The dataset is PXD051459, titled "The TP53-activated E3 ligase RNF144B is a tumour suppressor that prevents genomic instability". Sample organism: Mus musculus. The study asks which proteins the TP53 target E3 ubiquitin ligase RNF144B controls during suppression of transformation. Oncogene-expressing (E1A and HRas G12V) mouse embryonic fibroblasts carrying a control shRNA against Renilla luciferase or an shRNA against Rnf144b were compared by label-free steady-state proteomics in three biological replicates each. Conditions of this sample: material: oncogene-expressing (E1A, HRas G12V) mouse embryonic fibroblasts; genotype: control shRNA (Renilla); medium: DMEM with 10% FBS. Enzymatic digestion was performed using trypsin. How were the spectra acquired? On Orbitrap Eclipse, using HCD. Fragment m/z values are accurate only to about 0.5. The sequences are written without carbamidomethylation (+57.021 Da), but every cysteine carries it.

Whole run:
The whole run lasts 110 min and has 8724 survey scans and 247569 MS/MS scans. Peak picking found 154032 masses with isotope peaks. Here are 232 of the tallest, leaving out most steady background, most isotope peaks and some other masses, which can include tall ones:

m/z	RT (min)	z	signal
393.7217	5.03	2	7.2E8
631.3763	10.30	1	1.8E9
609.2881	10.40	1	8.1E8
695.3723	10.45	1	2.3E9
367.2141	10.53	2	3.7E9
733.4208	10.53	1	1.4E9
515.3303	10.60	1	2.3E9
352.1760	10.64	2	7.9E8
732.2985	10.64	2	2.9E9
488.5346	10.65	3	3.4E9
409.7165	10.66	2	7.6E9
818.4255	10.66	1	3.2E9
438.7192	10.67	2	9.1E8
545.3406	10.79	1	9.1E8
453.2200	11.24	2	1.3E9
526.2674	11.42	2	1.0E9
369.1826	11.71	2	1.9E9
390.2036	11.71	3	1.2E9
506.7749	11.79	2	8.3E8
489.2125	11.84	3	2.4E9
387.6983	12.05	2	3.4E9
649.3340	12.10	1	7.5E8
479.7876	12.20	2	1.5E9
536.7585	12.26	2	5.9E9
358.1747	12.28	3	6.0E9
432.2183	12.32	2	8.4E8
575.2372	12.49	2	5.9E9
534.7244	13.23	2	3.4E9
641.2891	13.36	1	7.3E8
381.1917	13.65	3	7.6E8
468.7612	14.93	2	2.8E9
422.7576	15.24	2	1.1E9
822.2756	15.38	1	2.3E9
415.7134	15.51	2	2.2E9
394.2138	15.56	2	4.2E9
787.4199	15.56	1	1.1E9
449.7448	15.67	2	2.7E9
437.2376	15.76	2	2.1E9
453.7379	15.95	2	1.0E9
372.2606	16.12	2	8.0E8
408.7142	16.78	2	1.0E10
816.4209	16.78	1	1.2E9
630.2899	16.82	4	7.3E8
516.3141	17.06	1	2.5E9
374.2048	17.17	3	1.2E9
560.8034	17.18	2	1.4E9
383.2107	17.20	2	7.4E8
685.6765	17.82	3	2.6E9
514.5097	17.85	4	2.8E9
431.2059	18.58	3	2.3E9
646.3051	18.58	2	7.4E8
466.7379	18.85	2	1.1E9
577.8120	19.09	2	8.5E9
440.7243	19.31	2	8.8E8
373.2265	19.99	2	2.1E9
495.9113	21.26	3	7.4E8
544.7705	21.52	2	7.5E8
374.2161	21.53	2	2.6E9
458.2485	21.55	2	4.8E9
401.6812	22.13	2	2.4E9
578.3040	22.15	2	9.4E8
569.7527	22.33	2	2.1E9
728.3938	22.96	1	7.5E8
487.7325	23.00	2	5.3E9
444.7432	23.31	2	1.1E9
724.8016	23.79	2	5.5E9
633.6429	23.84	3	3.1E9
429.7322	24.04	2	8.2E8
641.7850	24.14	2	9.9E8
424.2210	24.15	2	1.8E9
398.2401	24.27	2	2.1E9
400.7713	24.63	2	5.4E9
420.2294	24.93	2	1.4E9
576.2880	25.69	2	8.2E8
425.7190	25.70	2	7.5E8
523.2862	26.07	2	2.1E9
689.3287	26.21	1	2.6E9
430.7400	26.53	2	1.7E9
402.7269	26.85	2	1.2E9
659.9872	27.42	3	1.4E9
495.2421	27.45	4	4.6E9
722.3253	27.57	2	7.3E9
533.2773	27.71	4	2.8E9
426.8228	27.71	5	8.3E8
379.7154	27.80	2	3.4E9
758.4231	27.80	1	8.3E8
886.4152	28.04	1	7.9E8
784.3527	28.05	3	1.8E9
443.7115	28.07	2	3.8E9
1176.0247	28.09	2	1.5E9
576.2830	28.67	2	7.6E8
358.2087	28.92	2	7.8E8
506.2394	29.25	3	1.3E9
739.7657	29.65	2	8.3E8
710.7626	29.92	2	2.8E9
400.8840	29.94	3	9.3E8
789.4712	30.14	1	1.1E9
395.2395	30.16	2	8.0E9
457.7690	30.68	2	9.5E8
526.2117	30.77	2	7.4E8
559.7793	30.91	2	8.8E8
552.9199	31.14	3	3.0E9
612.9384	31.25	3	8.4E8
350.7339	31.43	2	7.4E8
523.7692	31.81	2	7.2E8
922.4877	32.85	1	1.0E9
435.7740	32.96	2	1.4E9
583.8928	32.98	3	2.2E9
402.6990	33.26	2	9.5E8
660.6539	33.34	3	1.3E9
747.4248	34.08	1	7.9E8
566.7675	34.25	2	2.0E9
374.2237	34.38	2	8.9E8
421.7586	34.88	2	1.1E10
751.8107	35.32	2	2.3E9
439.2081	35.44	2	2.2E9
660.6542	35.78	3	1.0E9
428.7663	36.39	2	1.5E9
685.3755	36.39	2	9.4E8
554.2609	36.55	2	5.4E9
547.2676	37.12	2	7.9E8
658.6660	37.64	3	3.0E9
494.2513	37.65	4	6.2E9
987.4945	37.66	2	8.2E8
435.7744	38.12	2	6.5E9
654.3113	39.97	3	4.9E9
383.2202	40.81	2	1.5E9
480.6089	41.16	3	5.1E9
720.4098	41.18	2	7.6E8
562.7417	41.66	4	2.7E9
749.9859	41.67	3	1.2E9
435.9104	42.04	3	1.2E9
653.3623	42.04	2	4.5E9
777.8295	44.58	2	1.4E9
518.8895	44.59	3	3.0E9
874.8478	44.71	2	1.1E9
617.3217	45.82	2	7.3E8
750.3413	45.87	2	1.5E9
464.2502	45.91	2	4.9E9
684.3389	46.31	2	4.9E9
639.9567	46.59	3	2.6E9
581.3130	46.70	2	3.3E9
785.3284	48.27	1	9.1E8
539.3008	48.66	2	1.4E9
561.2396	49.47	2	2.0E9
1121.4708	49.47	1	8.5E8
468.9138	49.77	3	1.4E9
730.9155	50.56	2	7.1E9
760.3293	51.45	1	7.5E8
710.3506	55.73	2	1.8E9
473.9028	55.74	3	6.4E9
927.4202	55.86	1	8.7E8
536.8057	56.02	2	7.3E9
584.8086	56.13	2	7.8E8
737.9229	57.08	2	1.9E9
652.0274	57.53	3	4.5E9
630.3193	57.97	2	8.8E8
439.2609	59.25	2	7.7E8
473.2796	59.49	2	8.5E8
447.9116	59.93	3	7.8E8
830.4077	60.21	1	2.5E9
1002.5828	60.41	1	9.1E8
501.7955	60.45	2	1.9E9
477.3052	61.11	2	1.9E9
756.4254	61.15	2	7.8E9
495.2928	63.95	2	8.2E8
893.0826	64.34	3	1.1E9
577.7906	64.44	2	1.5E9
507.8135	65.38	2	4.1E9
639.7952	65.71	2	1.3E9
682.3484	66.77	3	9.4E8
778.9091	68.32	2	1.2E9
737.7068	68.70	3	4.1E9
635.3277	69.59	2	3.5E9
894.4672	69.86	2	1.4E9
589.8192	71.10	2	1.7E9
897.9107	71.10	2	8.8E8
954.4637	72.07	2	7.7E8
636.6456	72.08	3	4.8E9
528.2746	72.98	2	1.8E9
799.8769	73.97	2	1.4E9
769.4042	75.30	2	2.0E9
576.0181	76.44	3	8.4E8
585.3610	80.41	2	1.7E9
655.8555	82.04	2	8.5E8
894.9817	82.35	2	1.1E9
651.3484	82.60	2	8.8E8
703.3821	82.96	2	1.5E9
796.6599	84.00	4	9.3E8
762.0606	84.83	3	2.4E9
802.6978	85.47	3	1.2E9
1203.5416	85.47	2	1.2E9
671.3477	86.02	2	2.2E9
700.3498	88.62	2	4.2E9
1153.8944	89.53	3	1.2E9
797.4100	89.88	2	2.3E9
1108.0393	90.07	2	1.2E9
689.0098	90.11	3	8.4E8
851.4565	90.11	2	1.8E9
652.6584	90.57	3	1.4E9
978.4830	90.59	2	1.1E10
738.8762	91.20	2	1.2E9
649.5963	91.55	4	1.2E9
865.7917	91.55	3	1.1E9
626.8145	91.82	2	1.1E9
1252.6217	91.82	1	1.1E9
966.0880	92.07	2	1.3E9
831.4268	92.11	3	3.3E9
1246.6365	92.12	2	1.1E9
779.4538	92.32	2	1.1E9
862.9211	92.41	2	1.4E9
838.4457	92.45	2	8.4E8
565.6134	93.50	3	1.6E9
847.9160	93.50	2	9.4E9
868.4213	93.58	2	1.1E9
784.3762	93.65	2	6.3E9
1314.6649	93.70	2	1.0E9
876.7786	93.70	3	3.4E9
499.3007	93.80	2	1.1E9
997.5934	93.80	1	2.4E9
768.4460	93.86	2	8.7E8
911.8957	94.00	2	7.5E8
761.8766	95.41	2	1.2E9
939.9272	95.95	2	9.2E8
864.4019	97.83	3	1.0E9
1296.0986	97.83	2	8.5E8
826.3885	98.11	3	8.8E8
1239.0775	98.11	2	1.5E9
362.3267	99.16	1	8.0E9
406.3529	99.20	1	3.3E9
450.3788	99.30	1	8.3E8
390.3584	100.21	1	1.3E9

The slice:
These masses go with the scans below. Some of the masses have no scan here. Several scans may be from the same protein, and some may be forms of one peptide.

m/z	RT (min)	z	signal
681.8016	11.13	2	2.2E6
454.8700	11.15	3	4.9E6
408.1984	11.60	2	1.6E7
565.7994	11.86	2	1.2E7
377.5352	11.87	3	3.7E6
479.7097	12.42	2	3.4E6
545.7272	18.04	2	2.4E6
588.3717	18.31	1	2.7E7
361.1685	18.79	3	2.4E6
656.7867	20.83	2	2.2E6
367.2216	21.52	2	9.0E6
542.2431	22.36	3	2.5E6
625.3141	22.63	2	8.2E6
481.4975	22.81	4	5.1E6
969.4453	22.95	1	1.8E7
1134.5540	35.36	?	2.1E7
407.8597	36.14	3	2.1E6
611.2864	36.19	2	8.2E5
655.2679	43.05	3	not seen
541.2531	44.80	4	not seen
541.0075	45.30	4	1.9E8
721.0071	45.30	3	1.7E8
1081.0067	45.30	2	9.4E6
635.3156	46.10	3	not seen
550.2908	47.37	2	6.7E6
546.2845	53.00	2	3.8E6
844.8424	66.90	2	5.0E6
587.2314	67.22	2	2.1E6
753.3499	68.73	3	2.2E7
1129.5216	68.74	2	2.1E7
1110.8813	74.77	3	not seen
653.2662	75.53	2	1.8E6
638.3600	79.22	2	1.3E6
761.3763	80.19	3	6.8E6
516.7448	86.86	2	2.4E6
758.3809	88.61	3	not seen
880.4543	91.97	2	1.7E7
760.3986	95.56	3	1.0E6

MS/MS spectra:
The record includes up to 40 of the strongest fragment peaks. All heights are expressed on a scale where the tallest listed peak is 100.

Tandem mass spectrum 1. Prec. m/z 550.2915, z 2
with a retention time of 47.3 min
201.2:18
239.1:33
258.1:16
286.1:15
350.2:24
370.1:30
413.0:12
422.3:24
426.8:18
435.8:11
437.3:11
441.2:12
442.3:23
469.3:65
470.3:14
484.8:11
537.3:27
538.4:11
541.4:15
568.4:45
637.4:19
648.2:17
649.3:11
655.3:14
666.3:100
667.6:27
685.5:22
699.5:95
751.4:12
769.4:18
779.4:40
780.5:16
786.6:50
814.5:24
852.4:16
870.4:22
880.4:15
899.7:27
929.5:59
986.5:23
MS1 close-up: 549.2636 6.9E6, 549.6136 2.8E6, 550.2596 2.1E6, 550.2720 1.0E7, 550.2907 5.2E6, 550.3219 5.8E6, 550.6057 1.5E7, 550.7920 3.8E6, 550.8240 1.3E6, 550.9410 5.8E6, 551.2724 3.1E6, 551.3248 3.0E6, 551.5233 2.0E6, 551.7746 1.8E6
Interpretation: GLDDPSQIVR
Match probability: 45%
Protein: Importin-4 (Ipo4, Q8VI75), if the peptide is right
Peak labels: 699.5: y6; 350.2: y6²⁺; 814.5: y7; 929.5: y8; 286.1: b3; 258.1: a3; 541.4: precursor-H2O²⁺

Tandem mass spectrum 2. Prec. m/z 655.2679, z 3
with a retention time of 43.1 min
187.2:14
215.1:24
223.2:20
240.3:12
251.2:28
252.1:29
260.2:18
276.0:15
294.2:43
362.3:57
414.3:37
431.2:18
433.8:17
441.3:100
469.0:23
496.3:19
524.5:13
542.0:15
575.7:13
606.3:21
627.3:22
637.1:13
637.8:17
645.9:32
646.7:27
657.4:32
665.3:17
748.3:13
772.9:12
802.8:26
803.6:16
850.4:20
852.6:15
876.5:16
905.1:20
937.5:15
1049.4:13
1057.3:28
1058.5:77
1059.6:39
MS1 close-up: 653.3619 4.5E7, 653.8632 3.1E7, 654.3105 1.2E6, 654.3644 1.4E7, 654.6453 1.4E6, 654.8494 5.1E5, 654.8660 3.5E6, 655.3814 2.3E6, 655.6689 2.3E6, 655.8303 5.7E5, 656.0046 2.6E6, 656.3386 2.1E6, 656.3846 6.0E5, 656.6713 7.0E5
Interpretation: EYMDACGEASGQSFQQR
Match probability: 90%
Protein: Zinc finger CCHC domain-containing protein 8 (Zcchc8, Q9CYA6)
Peak labels: 431.2: y3; 665.3: y5; 850.4: y7; 937.5: y8; 414.3: b7²⁺ or y3-NH3

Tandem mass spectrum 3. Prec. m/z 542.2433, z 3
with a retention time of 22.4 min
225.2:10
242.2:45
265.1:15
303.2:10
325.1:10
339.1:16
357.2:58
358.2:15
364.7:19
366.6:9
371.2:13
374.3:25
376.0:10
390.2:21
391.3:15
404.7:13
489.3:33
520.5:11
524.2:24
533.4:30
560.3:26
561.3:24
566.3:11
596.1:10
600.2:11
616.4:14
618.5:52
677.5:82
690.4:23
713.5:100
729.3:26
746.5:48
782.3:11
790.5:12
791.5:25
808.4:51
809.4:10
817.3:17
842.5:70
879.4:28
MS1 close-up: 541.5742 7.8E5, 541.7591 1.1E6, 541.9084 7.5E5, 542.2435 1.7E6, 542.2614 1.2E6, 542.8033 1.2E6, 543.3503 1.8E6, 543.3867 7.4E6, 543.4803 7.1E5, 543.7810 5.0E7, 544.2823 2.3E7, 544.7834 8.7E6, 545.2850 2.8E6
Interpretation: (-17.03)-QSVNHQMAQEDAQR
Match probability: 99%
Protein: Annexin A7 (Anxa7, Q07076)
Peak labels: 303.2: y2; 374.3: y3; 489.3: y4; 618.5: y5; 746.5: y6; 817.3: y7; 677.5: b6; 339.1: b6²⁺; 808.4: b7; 404.7: b7²⁺; 879.4: b8; 600.2: y5-H2O; 729.3: y6-NH3; 809.4: b7 isotope

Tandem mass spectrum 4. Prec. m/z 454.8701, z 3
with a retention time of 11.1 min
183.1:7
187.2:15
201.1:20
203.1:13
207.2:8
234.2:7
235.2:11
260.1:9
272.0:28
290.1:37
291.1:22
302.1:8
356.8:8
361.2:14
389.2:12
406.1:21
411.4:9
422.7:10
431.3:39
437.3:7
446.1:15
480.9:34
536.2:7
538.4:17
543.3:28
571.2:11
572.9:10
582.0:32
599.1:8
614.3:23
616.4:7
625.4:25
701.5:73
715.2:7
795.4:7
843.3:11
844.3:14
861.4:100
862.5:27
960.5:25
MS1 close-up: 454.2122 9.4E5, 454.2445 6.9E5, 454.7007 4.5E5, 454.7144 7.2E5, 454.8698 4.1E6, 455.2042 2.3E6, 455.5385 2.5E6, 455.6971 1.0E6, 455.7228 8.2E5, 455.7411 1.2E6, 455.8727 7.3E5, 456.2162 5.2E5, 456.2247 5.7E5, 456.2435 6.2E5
Interpretation: LSSDVCSAHDGSK
Match probability: 99%
Protein: Cation-independent mannose-6-phosphate receptor (Igf2r, Q07113)
Peak labels: 234.2: y2; 291.1: y3; 406.1: y4; 543.3: y5; 614.3: y6; 701.5: y7; 861.4: y8; 431.3: y8²⁺; 960.5: y9; 480.9: y9²⁺; 538.4: y10²⁺; 582.0: y11²⁺; 625.4: y12²⁺; 201.1: b2; 389.2: y4-NH3; 843.3: y8-H2O; 844.3: y8-NH3; 572.9: y11-H2O²⁺; 616.4: y12-H2O²⁺; 183.1: b2-H2O; 260.1: a3; 862.5: y8 isotope

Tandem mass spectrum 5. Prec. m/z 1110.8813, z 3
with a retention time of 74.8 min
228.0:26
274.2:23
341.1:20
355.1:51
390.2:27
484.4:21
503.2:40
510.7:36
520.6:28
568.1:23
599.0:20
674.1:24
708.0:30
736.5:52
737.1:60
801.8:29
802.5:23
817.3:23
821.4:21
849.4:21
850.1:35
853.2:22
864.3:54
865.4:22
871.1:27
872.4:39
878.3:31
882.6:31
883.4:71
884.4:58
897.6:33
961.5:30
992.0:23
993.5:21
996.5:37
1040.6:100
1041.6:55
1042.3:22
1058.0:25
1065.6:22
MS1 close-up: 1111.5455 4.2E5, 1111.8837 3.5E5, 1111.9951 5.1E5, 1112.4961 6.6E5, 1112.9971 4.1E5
Interpretation: PVLAEPQEPAASVDTAGPEPSCSPAAGAAVLSQR
Match probability: 90%
Protein: Zinc finger CCHC domain-containing protein 8 (Zcchc8, Q9CYA6)
Peak labels: 390.2: y3; 503.2: y4; 872.4: y9; 1040.6: y11; 736.5: y15²⁺; 849.4: y17²⁺; 878.3: y18²⁺; 864.3: b8; 961.5: b9; 817.3: b17²⁺; 865.4: b8 isotope; 1041.6: y11 isotope

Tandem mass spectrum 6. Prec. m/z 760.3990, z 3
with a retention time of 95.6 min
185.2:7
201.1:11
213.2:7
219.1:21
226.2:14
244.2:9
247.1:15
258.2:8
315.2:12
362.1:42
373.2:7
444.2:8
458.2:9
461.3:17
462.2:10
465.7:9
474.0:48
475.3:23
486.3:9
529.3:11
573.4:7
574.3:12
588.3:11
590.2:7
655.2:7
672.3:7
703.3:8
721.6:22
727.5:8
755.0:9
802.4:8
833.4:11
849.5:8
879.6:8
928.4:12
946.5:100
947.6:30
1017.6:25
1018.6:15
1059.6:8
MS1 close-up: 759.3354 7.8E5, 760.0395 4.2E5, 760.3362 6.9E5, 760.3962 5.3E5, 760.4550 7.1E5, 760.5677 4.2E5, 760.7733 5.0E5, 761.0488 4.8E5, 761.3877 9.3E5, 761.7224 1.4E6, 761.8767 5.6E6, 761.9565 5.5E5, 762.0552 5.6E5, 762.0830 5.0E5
Interpretation: DKVDETGNSLKVIHEQVNPR selected as M+1
Match probability: 30%
Protein: DNA topoisomerase 2-alpha (Top2a, Q01320), if the peptide is right
Peak labels: 879.6: y7; 244.2: b2; 458.2: b4; 373.2: b7²⁺; 946.5: b9; 1059.6: b10; 833.4: b15²⁺; 226.2: b2-H2O; 928.4: b9-H2O; 315.2: a3; 474.0: b9²⁺ or y12³⁺; 947.6: b9 isotope

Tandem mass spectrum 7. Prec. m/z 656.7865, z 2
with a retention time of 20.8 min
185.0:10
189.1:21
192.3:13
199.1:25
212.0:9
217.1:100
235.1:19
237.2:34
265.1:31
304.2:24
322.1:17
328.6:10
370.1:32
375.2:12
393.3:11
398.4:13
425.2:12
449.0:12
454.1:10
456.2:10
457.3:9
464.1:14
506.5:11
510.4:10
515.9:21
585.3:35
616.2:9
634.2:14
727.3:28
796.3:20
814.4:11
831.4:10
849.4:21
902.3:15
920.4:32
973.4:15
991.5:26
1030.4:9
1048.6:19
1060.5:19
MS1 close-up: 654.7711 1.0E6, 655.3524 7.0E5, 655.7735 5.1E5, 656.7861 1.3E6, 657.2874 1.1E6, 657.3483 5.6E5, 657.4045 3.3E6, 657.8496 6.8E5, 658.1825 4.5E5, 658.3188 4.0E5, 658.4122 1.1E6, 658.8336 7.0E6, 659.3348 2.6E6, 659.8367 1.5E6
Interpretation: YTPSGQSGAAASES
Match probability: 99%
Protein: Fructose-bisphosphate aldolase A (Aldoa, P05064)
Peak labels: 235.1: y2; 322.1: y3; 393.3: y4; 464.1: y5; 1048.6: y12; 265.1: b2; 449.0: b4; 634.2: b6; 849.4: b9; 920.4: b10; 991.5: b11; 217.1: y2-H2O; 304.2: y3-H2O; 375.2: y4-H2O; 1030.4: y12-H2O; 616.2: b6-H2O; 831.4: b9-H2O; 902.3: b10-H2O; 973.4: b11-H2O; 1060.5: b12-H2O; 237.2: a2

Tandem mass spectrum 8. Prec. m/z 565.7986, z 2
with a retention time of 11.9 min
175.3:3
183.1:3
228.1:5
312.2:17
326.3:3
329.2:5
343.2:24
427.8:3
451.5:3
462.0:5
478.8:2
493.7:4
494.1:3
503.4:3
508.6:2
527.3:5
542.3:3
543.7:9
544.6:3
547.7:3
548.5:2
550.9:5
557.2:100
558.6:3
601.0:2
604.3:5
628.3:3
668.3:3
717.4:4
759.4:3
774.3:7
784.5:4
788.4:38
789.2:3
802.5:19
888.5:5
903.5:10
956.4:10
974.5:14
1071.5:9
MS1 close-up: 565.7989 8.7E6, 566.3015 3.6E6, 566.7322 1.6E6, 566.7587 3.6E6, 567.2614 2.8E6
Interpretation: RADALTSSPGR
Match probability: 99%
Protein: DNA replication licensing factor MCM2 (Mcm2, P97310)
Peak labels: 329.2: y3; 503.4: y5; 604.3: y6; 717.4: y7; 788.4: y8; 903.5: y9; 974.5: y10; 228.1: b2; 343.2: b3; 527.3: b5; 628.3: b6; 802.5: b8; 956.4: b10; 312.2: y3-NH3; 326.3: b3-NH3; 784.5: b8-H2O; 557.2: precursor-H2O²⁺

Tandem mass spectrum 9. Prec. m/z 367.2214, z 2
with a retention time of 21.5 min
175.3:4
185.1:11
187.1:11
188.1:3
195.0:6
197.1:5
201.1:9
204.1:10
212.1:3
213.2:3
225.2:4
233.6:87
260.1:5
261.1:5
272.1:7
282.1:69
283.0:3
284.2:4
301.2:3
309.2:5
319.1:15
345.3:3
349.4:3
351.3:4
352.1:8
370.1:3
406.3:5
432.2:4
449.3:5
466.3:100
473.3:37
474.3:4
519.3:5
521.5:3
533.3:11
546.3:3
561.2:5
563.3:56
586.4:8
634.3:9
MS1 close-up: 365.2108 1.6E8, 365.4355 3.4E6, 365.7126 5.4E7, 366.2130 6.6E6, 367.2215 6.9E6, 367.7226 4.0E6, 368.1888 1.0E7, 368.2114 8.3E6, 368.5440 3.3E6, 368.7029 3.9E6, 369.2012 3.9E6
Interpretation: not identified

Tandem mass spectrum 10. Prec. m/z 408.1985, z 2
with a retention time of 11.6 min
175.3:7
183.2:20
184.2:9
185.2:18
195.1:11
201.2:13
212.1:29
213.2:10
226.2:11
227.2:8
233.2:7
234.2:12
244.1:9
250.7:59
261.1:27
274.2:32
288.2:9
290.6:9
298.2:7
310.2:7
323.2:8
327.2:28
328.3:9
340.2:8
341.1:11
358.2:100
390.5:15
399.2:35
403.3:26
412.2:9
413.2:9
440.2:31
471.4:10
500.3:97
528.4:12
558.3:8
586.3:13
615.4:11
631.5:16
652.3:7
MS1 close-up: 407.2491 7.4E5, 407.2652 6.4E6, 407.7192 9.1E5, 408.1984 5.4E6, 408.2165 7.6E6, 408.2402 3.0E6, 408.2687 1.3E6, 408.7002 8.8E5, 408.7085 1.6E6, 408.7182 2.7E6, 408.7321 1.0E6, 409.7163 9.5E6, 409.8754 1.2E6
Interpretation: EADPEVR
Match probability: 95%
Protein: Importin-4 (Ipo4, Q8VI75)
Peak labels: 175.3: y1; 274.2: y2; 403.3: y3; 500.3: y4; 250.7: y4²⁺; 615.4: y5; 201.2: b2; 413.2: b4; 183.2: b2-H2O; 298.2: b3-H2O; 288.2: a3; 399.2: precursor-H2O²⁺

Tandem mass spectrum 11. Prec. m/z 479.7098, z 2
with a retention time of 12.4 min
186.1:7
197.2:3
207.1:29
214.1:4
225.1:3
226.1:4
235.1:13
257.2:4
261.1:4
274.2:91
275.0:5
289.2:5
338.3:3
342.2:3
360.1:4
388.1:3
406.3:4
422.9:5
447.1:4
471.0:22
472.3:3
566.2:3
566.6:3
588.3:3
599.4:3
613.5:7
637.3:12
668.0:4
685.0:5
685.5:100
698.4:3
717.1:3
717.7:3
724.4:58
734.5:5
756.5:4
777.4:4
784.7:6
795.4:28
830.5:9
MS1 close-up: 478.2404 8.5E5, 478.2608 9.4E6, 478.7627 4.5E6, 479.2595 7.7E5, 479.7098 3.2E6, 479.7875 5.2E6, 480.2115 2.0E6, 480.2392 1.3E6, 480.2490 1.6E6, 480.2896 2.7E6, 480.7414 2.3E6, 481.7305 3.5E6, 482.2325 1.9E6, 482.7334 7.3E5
Interpretation: YASACQMK
Match probability: 95%
Protein: Cation-independent mannose-6-phosphate receptor (Igf2r, Q07113)
Peak labels: 406.3: y3; 566.2: y4; 637.3: y5; 724.4: y6; 795.4: y7; 235.1: b2; 777.4: y7-H2O; 207.1: a2; 471.0: precursor-H2O²⁺

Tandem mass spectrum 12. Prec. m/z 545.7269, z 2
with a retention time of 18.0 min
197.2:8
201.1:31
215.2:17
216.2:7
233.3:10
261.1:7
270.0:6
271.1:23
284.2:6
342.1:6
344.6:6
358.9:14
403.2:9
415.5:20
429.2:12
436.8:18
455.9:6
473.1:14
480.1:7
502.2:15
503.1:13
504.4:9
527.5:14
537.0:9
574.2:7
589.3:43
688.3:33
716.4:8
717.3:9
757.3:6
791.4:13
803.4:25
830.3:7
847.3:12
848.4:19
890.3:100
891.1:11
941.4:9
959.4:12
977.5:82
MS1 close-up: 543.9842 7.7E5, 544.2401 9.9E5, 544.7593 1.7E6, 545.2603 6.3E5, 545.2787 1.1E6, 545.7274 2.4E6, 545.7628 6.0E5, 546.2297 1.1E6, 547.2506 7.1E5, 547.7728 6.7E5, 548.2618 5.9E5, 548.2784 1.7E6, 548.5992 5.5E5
Against scan 4, this peptide measures about 272.15 Da lighter. The peaks in common include that scan's b2. Shifted by that mass: that scan's y5 to 271.1 (y2 here), y6 to 342.1 (y3 here), y7 to 429.2 (y4 here), y8 to 589.3 (y5 here), y9 to 688.3 (y6 here).
Interpretation: LSSDVCSAHD
Match probability: 99%
Protein: Cation-independent mannose-6-phosphate receptor (Igf2r, Q07113)
Peak labels: 271.1: y2; 342.1: y3; 429.2: y4; 589.3: y5; 688.3: y6; 344.6: y6²⁺; 803.4: y7; 890.3: y8; 977.5: y9; 201.1: b2; 403.2: b4; 502.2: b5; 959.4: y9-H2O; 270.0: b3-H2O; 537.0: precursor-H2O²⁺; 891.1: y8 isotope

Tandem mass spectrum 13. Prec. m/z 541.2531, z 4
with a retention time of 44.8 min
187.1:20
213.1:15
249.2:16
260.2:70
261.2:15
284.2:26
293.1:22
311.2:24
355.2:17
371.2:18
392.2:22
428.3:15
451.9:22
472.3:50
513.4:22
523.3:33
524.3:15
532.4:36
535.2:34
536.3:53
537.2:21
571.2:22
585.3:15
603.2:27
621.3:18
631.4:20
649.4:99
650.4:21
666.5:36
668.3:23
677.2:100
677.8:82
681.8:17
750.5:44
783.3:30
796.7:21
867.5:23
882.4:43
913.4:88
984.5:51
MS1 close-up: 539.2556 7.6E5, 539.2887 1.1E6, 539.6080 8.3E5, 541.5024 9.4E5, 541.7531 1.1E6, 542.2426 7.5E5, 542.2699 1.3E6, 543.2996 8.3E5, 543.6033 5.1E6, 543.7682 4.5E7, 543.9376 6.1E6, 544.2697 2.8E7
Interpretation: KYEDICPSTHNMDVPN(+0.98)IK
Match probability: 85%
Protein: Eukaryotic translation initiation factor 5A-1 (Eif5a, P63242) (or a close relative)
Peak labels: 260.2: y2; 472.3: y4; 571.2: y5; 535.2: y9²⁺; 585.3: y10²⁺; 677.2: y12²⁺; 451.9: y12³⁺; 536.3: b4; 649.4: b5; 796.7: b13²⁺; 913.4: y8-H2O; 631.4: b5-H2O; 621.3: a5; 668.3: y6-H2O or y12-H2O²⁺; 537.2: b4 isotope; 650.4: b5 isotope

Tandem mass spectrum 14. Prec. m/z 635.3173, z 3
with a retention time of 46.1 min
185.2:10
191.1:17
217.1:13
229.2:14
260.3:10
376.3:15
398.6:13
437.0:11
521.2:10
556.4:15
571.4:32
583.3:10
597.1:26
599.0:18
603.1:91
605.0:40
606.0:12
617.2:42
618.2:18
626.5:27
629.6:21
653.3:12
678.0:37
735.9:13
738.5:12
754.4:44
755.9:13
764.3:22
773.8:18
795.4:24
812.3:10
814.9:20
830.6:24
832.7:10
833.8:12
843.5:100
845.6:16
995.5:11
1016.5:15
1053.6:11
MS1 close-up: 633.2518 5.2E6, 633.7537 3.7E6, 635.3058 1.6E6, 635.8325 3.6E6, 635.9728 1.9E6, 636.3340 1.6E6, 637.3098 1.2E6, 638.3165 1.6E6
Interpretation: SMGTGDSAGVEVPSSPLRR selected as M+1
Match probability: 80%
Protein: Zinc finger C3HC-type protein 1 (Zc3hc1, Q80YV2), if the peptide is right
Peak labels: 812.3: y7; 599.0: y11²⁺; 678.0: y13²⁺; 735.9: y14²⁺; 814.9: y16²⁺; 764.3: b9; 795.4: y7-NH3; 191.1: a2; 521.2: y9²⁺ or a6

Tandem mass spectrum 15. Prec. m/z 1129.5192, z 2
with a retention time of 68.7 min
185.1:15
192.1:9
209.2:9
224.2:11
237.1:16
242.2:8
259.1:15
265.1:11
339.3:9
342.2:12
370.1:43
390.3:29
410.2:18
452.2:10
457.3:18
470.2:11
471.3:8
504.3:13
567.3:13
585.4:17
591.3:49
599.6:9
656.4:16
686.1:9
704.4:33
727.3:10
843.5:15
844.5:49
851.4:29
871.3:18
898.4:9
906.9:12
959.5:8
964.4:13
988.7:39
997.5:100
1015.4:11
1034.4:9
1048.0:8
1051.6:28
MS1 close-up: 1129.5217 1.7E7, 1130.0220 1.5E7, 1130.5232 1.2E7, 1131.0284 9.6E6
Interpretation: YTPSGQSGAAASESLFISNHAY
Match probability: 90%
Protein: Fructose-bisphosphate aldolase A (Aldoa, P05064)
Peak labels: 390.3: y3; 504.3: y4; 591.3: y5; 704.4: y6; 851.4: y7; 964.4: y8; 1051.6: y9; 997.5: y20²⁺; 1048.0: y21²⁺; 265.1: b2; 988.7: y20-H2O²⁺

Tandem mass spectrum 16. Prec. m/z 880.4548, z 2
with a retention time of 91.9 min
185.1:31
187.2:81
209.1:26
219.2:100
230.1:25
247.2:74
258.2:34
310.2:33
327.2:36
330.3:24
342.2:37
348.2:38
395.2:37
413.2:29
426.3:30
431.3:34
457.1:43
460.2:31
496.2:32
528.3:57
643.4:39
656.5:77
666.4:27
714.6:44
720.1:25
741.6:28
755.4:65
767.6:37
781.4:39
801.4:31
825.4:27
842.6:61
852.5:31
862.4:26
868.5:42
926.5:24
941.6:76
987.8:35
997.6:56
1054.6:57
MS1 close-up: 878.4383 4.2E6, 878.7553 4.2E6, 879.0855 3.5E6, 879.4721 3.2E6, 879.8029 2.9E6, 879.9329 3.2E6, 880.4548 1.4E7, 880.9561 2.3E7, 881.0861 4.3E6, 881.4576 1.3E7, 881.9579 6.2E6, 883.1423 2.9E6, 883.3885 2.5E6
Interpretation: VFTTQELVQAFTHAPA
Match probability: 99%
Protein: Activator of 90 kDa heat shock protein ATPase homolog 1 (Ahsa1, Q8BK64)
Peak labels: 187.2: y2; 258.2: y3; 395.2: y4; 496.2: y5; 643.4: y6; 842.6: y8; 941.6: y9; 1054.6: y10; 656.5: y12²⁺; 247.2: b2; 348.2: b3; 825.4: y8-NH3; 230.1: b2-NH3; 330.3: b3-H2O; 431.3: b4-H2O; 801.4: b7-H2O; 219.2: a2

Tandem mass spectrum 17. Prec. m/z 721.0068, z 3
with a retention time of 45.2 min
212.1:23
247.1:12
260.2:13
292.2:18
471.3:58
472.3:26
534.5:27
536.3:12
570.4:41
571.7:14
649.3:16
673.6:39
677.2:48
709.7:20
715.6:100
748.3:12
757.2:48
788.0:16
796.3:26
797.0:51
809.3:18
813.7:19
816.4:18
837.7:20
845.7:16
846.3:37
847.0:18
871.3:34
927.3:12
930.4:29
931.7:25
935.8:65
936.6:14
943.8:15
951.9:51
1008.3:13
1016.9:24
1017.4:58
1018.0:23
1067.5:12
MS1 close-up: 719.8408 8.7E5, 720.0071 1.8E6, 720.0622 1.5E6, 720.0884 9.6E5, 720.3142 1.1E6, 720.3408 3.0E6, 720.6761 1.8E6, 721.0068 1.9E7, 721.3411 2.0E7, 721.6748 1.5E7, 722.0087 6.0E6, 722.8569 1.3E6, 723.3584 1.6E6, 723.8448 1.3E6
Against scan 13, the neutral mass is about 0.98 Da lighter. Shared peaks include scan 13's b4, b5, b13²⁺, y2 and y12²⁺.
Interpretation: KYEDICPSTHNMDVPNIK
Match probability: 99%
Protein: Eukaryotic translation initiation factor 5A-1 (Eif5a, P63242) (or a close relative)
Peak labels: 260.2: y2; 471.3: y4; 570.4: y5; 816.4: y7; 930.4: y8; 1067.5: y9; 534.5: y9²⁺; 677.2: y12²⁺; 757.2: y13²⁺; 813.7: y14²⁺; 871.3: y15²⁺; 935.8: y16²⁺; 1017.4: y17²⁺; 292.2: b2; 536.3: b4; 649.3: b5; 809.3: b6; 673.6: b11²⁺; 796.3: b13²⁺; 846.3: b14²⁺; 951.9: b16²⁺; 748.3: y13-NH3²⁺ or y13-H2O²⁺

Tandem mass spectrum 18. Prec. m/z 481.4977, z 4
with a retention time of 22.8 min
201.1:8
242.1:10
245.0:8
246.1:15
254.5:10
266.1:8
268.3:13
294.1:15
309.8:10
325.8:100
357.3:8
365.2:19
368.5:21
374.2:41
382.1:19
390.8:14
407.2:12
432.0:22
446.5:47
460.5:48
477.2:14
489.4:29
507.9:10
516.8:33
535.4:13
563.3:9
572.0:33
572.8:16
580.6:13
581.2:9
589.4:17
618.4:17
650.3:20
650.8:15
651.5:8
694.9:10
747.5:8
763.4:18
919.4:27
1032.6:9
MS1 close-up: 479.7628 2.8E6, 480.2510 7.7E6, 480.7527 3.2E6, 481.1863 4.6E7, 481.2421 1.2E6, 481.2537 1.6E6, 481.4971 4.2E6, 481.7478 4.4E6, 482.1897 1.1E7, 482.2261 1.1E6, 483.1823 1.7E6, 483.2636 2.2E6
Interpretation: RHLQDLQLGDEEDARK
Match probability: 99%
Protein: MKIAA0187 protein (Bms1, Q6ZQH0)
Peak labels: 374.2: y3; 489.4: y4; 245.0: y4²⁺; 618.4: y5; 309.8: y5²⁺; 747.5: y6; 432.0: y7²⁺; 919.4: y8; 460.5: y8²⁺; 1032.6: y9; 516.8: y9²⁺; 581.2: y10²⁺; 694.9: y12²⁺; 294.1: b2; 407.2: b3; 535.4: b4; 268.3: b4²⁺; 650.3: b5; 325.8: b5²⁺; 763.4: b6; 446.5: b7²⁺; 357.3: y3-NH3; 507.9: y9-H2O²⁺; 572.0: y10-H2O²⁺; 266.1: a2; 477.2: precursor-H2O⁴⁺

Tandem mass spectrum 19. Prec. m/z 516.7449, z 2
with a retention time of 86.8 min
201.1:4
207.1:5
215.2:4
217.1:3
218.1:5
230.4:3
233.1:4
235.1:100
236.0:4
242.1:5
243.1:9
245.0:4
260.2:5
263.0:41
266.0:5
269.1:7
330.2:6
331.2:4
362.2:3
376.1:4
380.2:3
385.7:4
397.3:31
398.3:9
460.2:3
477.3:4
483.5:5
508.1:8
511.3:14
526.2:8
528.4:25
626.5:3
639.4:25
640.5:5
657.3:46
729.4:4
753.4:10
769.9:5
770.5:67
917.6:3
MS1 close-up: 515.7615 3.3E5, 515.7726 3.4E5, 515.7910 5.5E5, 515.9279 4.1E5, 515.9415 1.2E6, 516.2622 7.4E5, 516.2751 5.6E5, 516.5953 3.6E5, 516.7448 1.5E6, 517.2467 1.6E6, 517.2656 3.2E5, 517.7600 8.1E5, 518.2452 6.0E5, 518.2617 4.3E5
Interpretation: N(+0.98)FLEMHQL
Match probability: 98%
Protein: Phosphoserine aminotransferase (Psat1, Q99K85)
Peak labels: 260.2: y2; 397.3: y3; 528.4: y4; 657.3: y5; 770.5: y6; 385.7: y6²⁺; 917.6: y7; 263.0: b2; 376.1: b3; 242.1: y2-H2O; 243.1: y2-NH3; 380.2: y3-NH3; 511.3: y4-NH3; 639.4: y5-H2O; 753.4: y6-NH3; 245.0: b2-H2O; 235.1: a2; 477.3: a4; 398.3: y3 isotope; 640.5: y5-H2O isotope

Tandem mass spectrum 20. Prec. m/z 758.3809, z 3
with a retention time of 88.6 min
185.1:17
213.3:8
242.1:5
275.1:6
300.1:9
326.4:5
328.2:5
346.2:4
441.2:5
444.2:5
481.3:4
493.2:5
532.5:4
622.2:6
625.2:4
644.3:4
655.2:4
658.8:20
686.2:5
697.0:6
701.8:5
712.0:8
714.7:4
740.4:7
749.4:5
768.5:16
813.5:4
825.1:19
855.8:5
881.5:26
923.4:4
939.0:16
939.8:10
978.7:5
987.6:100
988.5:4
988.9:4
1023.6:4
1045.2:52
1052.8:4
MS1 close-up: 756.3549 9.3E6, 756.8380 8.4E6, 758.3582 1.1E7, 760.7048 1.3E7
Interpretation: ALDPDLLLLRDDGEDEFAGAK
Match probability: 99%
Protein: Cell cycle and apoptosis regulator protein 2 (Ccar2, Q8VDP4)
Peak labels: 275.1: y3; 346.2: y4; 493.2: y5; 622.2: y6; 923.4: y9; 655.2: y12²⁺; 712.0: y13²⁺; 768.5: y14²⁺; 825.1: y15²⁺; 881.5: y16²⁺; 939.0: y17²⁺; 987.6: y18²⁺; 658.8: y18³⁺; 1045.2: y19²⁺; 185.1: b2; 300.1: b3; 625.2: b6; 328.2: y4-H2O

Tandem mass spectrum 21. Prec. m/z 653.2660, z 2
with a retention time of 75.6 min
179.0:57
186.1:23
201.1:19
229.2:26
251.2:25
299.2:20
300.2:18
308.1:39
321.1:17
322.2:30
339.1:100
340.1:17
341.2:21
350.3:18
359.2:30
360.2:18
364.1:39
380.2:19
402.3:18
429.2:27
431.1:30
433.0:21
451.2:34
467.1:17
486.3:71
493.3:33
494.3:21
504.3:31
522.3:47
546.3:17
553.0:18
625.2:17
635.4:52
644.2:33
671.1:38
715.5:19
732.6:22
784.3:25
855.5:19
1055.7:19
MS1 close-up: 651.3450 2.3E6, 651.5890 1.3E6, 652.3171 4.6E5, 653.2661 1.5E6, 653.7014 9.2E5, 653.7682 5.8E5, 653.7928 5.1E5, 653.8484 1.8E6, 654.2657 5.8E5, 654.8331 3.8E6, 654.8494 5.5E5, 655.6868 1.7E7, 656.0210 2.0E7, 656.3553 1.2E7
Interpretation: SAYEALGQFCC
Match probability: 99%
Protein: Importin-4 (Ipo4, Q8VI75)
Peak labels: 179.0: y1; 339.1: y2; 486.3: y3; 671.1: y5; 784.3: y6; 855.5: y7; 322.2: b3; 451.2: b4; 522.3: b5; 635.4: b6; 321.1: y2-H2O; 433.0: b4-H2O; 504.3: b5-H2O; 644.2: precursor-H2O²⁺

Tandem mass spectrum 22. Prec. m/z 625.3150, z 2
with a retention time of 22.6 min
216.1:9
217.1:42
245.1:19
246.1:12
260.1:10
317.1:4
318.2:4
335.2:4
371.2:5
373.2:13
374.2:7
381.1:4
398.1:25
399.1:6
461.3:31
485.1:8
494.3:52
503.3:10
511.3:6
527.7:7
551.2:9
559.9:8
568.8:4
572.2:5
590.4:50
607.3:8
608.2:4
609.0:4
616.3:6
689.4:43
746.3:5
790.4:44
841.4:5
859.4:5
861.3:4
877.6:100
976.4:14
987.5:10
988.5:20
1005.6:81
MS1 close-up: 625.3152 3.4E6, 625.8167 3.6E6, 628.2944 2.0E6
Interpretation: LMQSTVESAQR
Match probability: 99%
Protein: C-1-tetrahydrofolate synthase, cytoplasmic (Mthfd1, Q922D8)
Peak labels: 461.3: y4; 590.4: y5; 689.4: y6; 790.4: y7; 877.6: y8; 1005.6: y9; 503.3: y9²⁺; 568.8: y10²⁺; 245.1: b2; 373.2: b3; 987.5: y9-H2O; 988.5: y9-NH3; 494.3: y9-H2O²⁺; 559.9: y10-H2O²⁺; 217.1: a2; 616.3: precursor-H2O²⁺

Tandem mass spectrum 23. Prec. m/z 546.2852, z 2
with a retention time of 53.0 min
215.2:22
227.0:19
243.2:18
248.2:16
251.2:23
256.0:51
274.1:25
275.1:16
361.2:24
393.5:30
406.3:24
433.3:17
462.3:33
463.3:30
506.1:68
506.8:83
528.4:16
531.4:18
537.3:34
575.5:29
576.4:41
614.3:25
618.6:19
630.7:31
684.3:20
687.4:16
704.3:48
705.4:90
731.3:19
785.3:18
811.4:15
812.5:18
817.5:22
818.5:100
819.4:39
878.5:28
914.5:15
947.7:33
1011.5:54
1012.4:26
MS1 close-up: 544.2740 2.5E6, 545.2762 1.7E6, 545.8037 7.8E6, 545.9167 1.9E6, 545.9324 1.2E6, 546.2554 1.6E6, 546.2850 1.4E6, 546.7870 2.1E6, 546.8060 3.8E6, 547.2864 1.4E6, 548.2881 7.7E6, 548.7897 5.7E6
Interpretation: CAETRSIVR
Match probability: 95%
Protein: Cartilage intermediate layer protein 1 (Cilp, Q66K08)
Peak labels: 361.2: b3; 462.3: b4; 705.4: b6; 818.5: b7; 215.2: b2-NH3; 687.4: b6-H2O; 537.3: precursor-H2O²⁺; 819.4: b7 isotope

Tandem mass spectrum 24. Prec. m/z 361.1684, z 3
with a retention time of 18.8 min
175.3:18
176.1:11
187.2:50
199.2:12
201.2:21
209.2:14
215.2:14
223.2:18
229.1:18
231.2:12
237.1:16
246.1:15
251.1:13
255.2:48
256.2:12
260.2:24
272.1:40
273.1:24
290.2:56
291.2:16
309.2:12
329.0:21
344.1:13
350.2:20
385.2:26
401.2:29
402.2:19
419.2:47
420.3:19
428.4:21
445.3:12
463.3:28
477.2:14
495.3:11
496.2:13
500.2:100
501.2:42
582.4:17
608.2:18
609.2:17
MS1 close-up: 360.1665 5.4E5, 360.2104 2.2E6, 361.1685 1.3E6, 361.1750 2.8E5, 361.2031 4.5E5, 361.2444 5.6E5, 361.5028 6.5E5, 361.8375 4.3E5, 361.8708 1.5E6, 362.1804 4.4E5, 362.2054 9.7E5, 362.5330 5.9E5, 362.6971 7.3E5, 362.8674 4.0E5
Interpretation: DRLDYEDR
Match probability: 99%
Protein: Liprin-beta-1 (Ppfibp1, Q8C8U0)
Peak labels: 290.2: y2; 419.2: y3; 272.1: b2; 385.2: b3; 500.2: b4; 251.1: b4²⁺; 401.2: y3-H2O; 501.2: b4 isotope

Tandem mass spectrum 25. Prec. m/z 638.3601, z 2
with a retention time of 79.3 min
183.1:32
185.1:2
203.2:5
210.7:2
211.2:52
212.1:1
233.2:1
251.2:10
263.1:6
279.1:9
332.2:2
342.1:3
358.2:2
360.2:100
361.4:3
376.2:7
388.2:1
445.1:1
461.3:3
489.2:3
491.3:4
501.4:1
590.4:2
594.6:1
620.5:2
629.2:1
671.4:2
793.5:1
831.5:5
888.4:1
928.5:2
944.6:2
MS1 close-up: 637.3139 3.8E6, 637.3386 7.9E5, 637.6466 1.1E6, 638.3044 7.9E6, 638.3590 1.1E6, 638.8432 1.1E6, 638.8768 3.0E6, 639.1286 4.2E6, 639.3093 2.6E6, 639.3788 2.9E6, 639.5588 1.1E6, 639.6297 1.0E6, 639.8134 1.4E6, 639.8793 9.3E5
Interpretation: SPFLCGILIQK
Match probability: 90%
Protein: Zinc finger FYVE domain-containing protein 16 (Zfyve16, Q80U44)
Peak labels: 501.4: y4; 831.5: y7; 944.6: y8; 185.1: b2; 332.2: b3

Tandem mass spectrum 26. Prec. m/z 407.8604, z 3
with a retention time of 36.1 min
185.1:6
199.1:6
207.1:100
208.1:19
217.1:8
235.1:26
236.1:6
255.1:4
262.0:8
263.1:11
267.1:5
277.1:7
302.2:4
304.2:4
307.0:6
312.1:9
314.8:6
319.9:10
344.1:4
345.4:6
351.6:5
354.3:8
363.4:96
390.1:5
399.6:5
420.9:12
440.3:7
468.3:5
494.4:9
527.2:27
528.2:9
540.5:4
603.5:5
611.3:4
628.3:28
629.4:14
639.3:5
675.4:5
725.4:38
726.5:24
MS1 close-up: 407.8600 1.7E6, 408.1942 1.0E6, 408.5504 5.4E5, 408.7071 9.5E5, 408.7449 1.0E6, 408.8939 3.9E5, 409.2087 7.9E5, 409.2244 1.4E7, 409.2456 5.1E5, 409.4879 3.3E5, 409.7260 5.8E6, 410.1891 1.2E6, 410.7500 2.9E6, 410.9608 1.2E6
Interpretation: SFFDPTSQHR
Match probability: 99%
Protein: Zinc finger C3HC-type protein 1 (Zc3hc1, Q80YV2)
Peak labels: 312.1: y2; 440.3: y3; 527.2: y4; 628.3: y5; 314.8: y5²⁺; 725.4: y6; 363.4: y6²⁺; 420.9: y7²⁺; 494.4: y8²⁺; 235.1: b2; 611.3: y5-NH3; 217.1: b2-H2O; 207.1: a2; 528.2: y4 isotope; 629.4: y5 isotope

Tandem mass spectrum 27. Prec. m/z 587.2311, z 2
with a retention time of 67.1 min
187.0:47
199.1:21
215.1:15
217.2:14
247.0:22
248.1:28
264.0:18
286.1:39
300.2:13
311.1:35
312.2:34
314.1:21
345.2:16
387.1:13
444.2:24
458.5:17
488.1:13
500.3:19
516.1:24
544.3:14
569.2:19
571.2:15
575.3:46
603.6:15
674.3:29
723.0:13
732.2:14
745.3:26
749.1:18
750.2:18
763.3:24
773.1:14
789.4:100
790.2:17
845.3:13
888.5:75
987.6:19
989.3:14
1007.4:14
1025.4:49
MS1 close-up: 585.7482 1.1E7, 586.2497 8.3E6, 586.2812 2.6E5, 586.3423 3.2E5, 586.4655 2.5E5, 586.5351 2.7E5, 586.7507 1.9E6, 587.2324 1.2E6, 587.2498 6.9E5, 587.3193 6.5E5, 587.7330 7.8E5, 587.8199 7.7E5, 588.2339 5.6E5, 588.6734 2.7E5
Interpretation: LGTDESCFNM
Match probability: 80%
Protein: Annexin A7 (Anxa7, Q07076), if the peptide is right
Peak labels: 264.0: y2; 571.2: y4; 387.1: b4; 516.1: b5; 763.3: b7; 247.0: y2-NH3; 745.3: b7-H2O; 1007.4: b9-NH3

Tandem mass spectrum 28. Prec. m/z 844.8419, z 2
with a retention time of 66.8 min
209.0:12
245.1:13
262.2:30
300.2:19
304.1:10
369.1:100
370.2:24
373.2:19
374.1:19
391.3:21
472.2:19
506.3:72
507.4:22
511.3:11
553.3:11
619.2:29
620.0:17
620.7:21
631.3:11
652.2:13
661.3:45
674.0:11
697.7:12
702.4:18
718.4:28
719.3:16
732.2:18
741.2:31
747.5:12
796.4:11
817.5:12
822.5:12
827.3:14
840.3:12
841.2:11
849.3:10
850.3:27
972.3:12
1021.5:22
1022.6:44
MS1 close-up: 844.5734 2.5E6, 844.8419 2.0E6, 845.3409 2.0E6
Interpretation: (-17.03)-QPCPSDGDMVIDEDK
Match probability: 99%
Protein: PC4 and SFRS1-interacting protein (Psip1, Q99JF8)
Peak labels: 262.2: y2; 391.3: y3; 506.3: y4; 619.2: y5; 718.4: y6; 849.3: y7; 1021.5: y9; 511.3: y9²⁺; 741.2: y13²⁺; 209.0: b2; 369.1: b3; 553.3: b5; 840.3: b8; 245.1: y2-NH3; 373.2: y3-H2O; 370.2: b3 isotope; 507.4: y4 isotope; 719.3: y6 isotope

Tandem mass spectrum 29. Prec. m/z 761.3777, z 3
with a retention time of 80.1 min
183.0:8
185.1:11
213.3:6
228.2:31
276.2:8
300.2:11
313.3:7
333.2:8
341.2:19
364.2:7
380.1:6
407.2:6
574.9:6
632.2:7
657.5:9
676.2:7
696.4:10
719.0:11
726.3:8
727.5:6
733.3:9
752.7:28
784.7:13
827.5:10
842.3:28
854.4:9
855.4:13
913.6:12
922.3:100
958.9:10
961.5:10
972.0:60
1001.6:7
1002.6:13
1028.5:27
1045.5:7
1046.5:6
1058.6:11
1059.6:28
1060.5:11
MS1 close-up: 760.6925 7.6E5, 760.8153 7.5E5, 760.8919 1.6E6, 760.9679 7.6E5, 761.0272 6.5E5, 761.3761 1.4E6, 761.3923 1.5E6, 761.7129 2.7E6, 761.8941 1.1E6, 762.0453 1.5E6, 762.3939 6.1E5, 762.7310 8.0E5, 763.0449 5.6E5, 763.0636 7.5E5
Interpretation: GAVLVCDMSSN(+0.98)FLSRPVDVSK
Match probability: 75%
Protein: Phosphoserine aminotransferase (Psat1, Q99K85), if the peptide is right
Peak labels: 333.2: y3; 632.2: y11²⁺; 784.7: y14²⁺; 842.3: y15²⁺; 922.3: y16²⁺; 972.0: y17²⁺; 228.2: b3; 341.2: b4; 1059.6: b20-H2O²⁺; 313.3: a4; 719.0: y13²⁺ or y19³⁺

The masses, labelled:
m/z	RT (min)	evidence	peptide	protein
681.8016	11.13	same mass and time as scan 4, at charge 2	LSSDVCSAHDGSK	Igf2r
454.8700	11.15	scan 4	LSSDVCSAHDGSK	Igf2r
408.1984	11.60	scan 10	EADPEVR	Ipo4
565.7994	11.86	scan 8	RADALTSSPGR	Mcm2
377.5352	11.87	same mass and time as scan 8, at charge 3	RADALTSSPGR	Mcm2
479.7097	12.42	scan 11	YASACQMK	Igf2r
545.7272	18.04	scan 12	LSSDVCSAHD	Igf2r
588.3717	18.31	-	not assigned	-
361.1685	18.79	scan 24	DRLDYEDR	Ppfibp1
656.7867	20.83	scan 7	YTPSGQSGAAASES	Aldoa
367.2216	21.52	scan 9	not assigned	-
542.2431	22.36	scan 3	(-17.03)-QSVNHQMAQEDAQR	Anxa7
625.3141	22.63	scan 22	LMQSTVESAQR	Mthfd1
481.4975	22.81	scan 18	RHLQDLQLGDEEDARK	Bms1
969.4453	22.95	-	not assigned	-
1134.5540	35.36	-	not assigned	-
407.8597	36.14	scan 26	SFFDPTSQHR	Zc3hc1
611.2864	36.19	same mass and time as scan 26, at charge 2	SFFDPTSQHR	Zc3hc1
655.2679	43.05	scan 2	EYMDACGEASGQSFQQR	Zcchc8
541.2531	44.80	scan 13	KYEDICPSTHNMDVPN(+0.98)IK	Eif5a (or a close relative)
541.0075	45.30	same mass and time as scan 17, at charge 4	KYEDICPSTHNMDVPNIK	Eif5a (or a close relative)
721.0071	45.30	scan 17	KYEDICPSTHNMDVPNIK	Eif5a (or a close relative)
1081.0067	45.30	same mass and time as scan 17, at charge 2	KYEDICPSTHNMDVPNIK	Eif5a (or a close relative)
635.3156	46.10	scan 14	SMGTGDSAGVEVPSSPLRR selected as M+1 (uncertain)	Zc3hc1, if the peptide is right
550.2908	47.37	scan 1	GLDDPSQIVR (only a guess)	Ipo4, if the peptide is right
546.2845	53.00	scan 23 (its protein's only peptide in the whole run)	CAETRSIVR	Cilp (rests on one peptide)
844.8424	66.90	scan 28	(-17.03)-QPCPSDGDMVIDEDK	Psip1
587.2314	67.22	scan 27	LGTDESCFNM (uncertain)	Anxa7, if the peptide is right
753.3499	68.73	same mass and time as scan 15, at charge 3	YTPSGQSGAAASESLFISNHAY	Aldoa
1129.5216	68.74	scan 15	YTPSGQSGAAASESLFISNHAY	Aldoa
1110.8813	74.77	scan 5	PVLAEPQEPAASVDTAGPEPSCSPAAGAAVLSQR	Zcchc8
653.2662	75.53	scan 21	SAYEALGQFCC	Ipo4
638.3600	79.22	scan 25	SPFLCGILIQK	Zfyve16
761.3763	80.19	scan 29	GAVLVCDMSSN(+0.98)FLSRPVDVSK (uncertain)	Psat1, if the peptide is right
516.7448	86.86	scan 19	N(+0.98)FLEMHQL	Psat1
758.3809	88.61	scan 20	ALDPDLLLLRDDGEDEFAGAK	Ccar2
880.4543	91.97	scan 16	VFTTQELVQAFTHAPA	Ahsa1
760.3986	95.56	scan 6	DKVDETGNSLKVIHEQVNPR selected as M+1 (only a guess)	Top2a, if the peptide is right

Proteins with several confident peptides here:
- Scans 2 and 5: 2 peptides of Zinc finger CCHC domain-containing protein 8 (Zcchc8, Q9CYA6). These scans cover residues 260-276 and 579-612 of its 709 residues.
- Scans 4, 11 and 12: 3 peptides of Cation-independent mannose-6-phosphate receptor (Igf2r, Q07113). These scans cover residues 819-826 and 1258-1270 of its 2483 residues.
- Scans 7 and 15: 2 peptides of Fructose-bisphosphate aldolase A (Aldoa, P05064). These scans cover residues 343-364 of its 364 residues.
- Scans 10 and 21: 2 peptides of Importin-4 (Ipo4, Q8VI75). These scans cover residues 717-727 and 911-917 of its 1082 residues. Scan 1 may belong here too.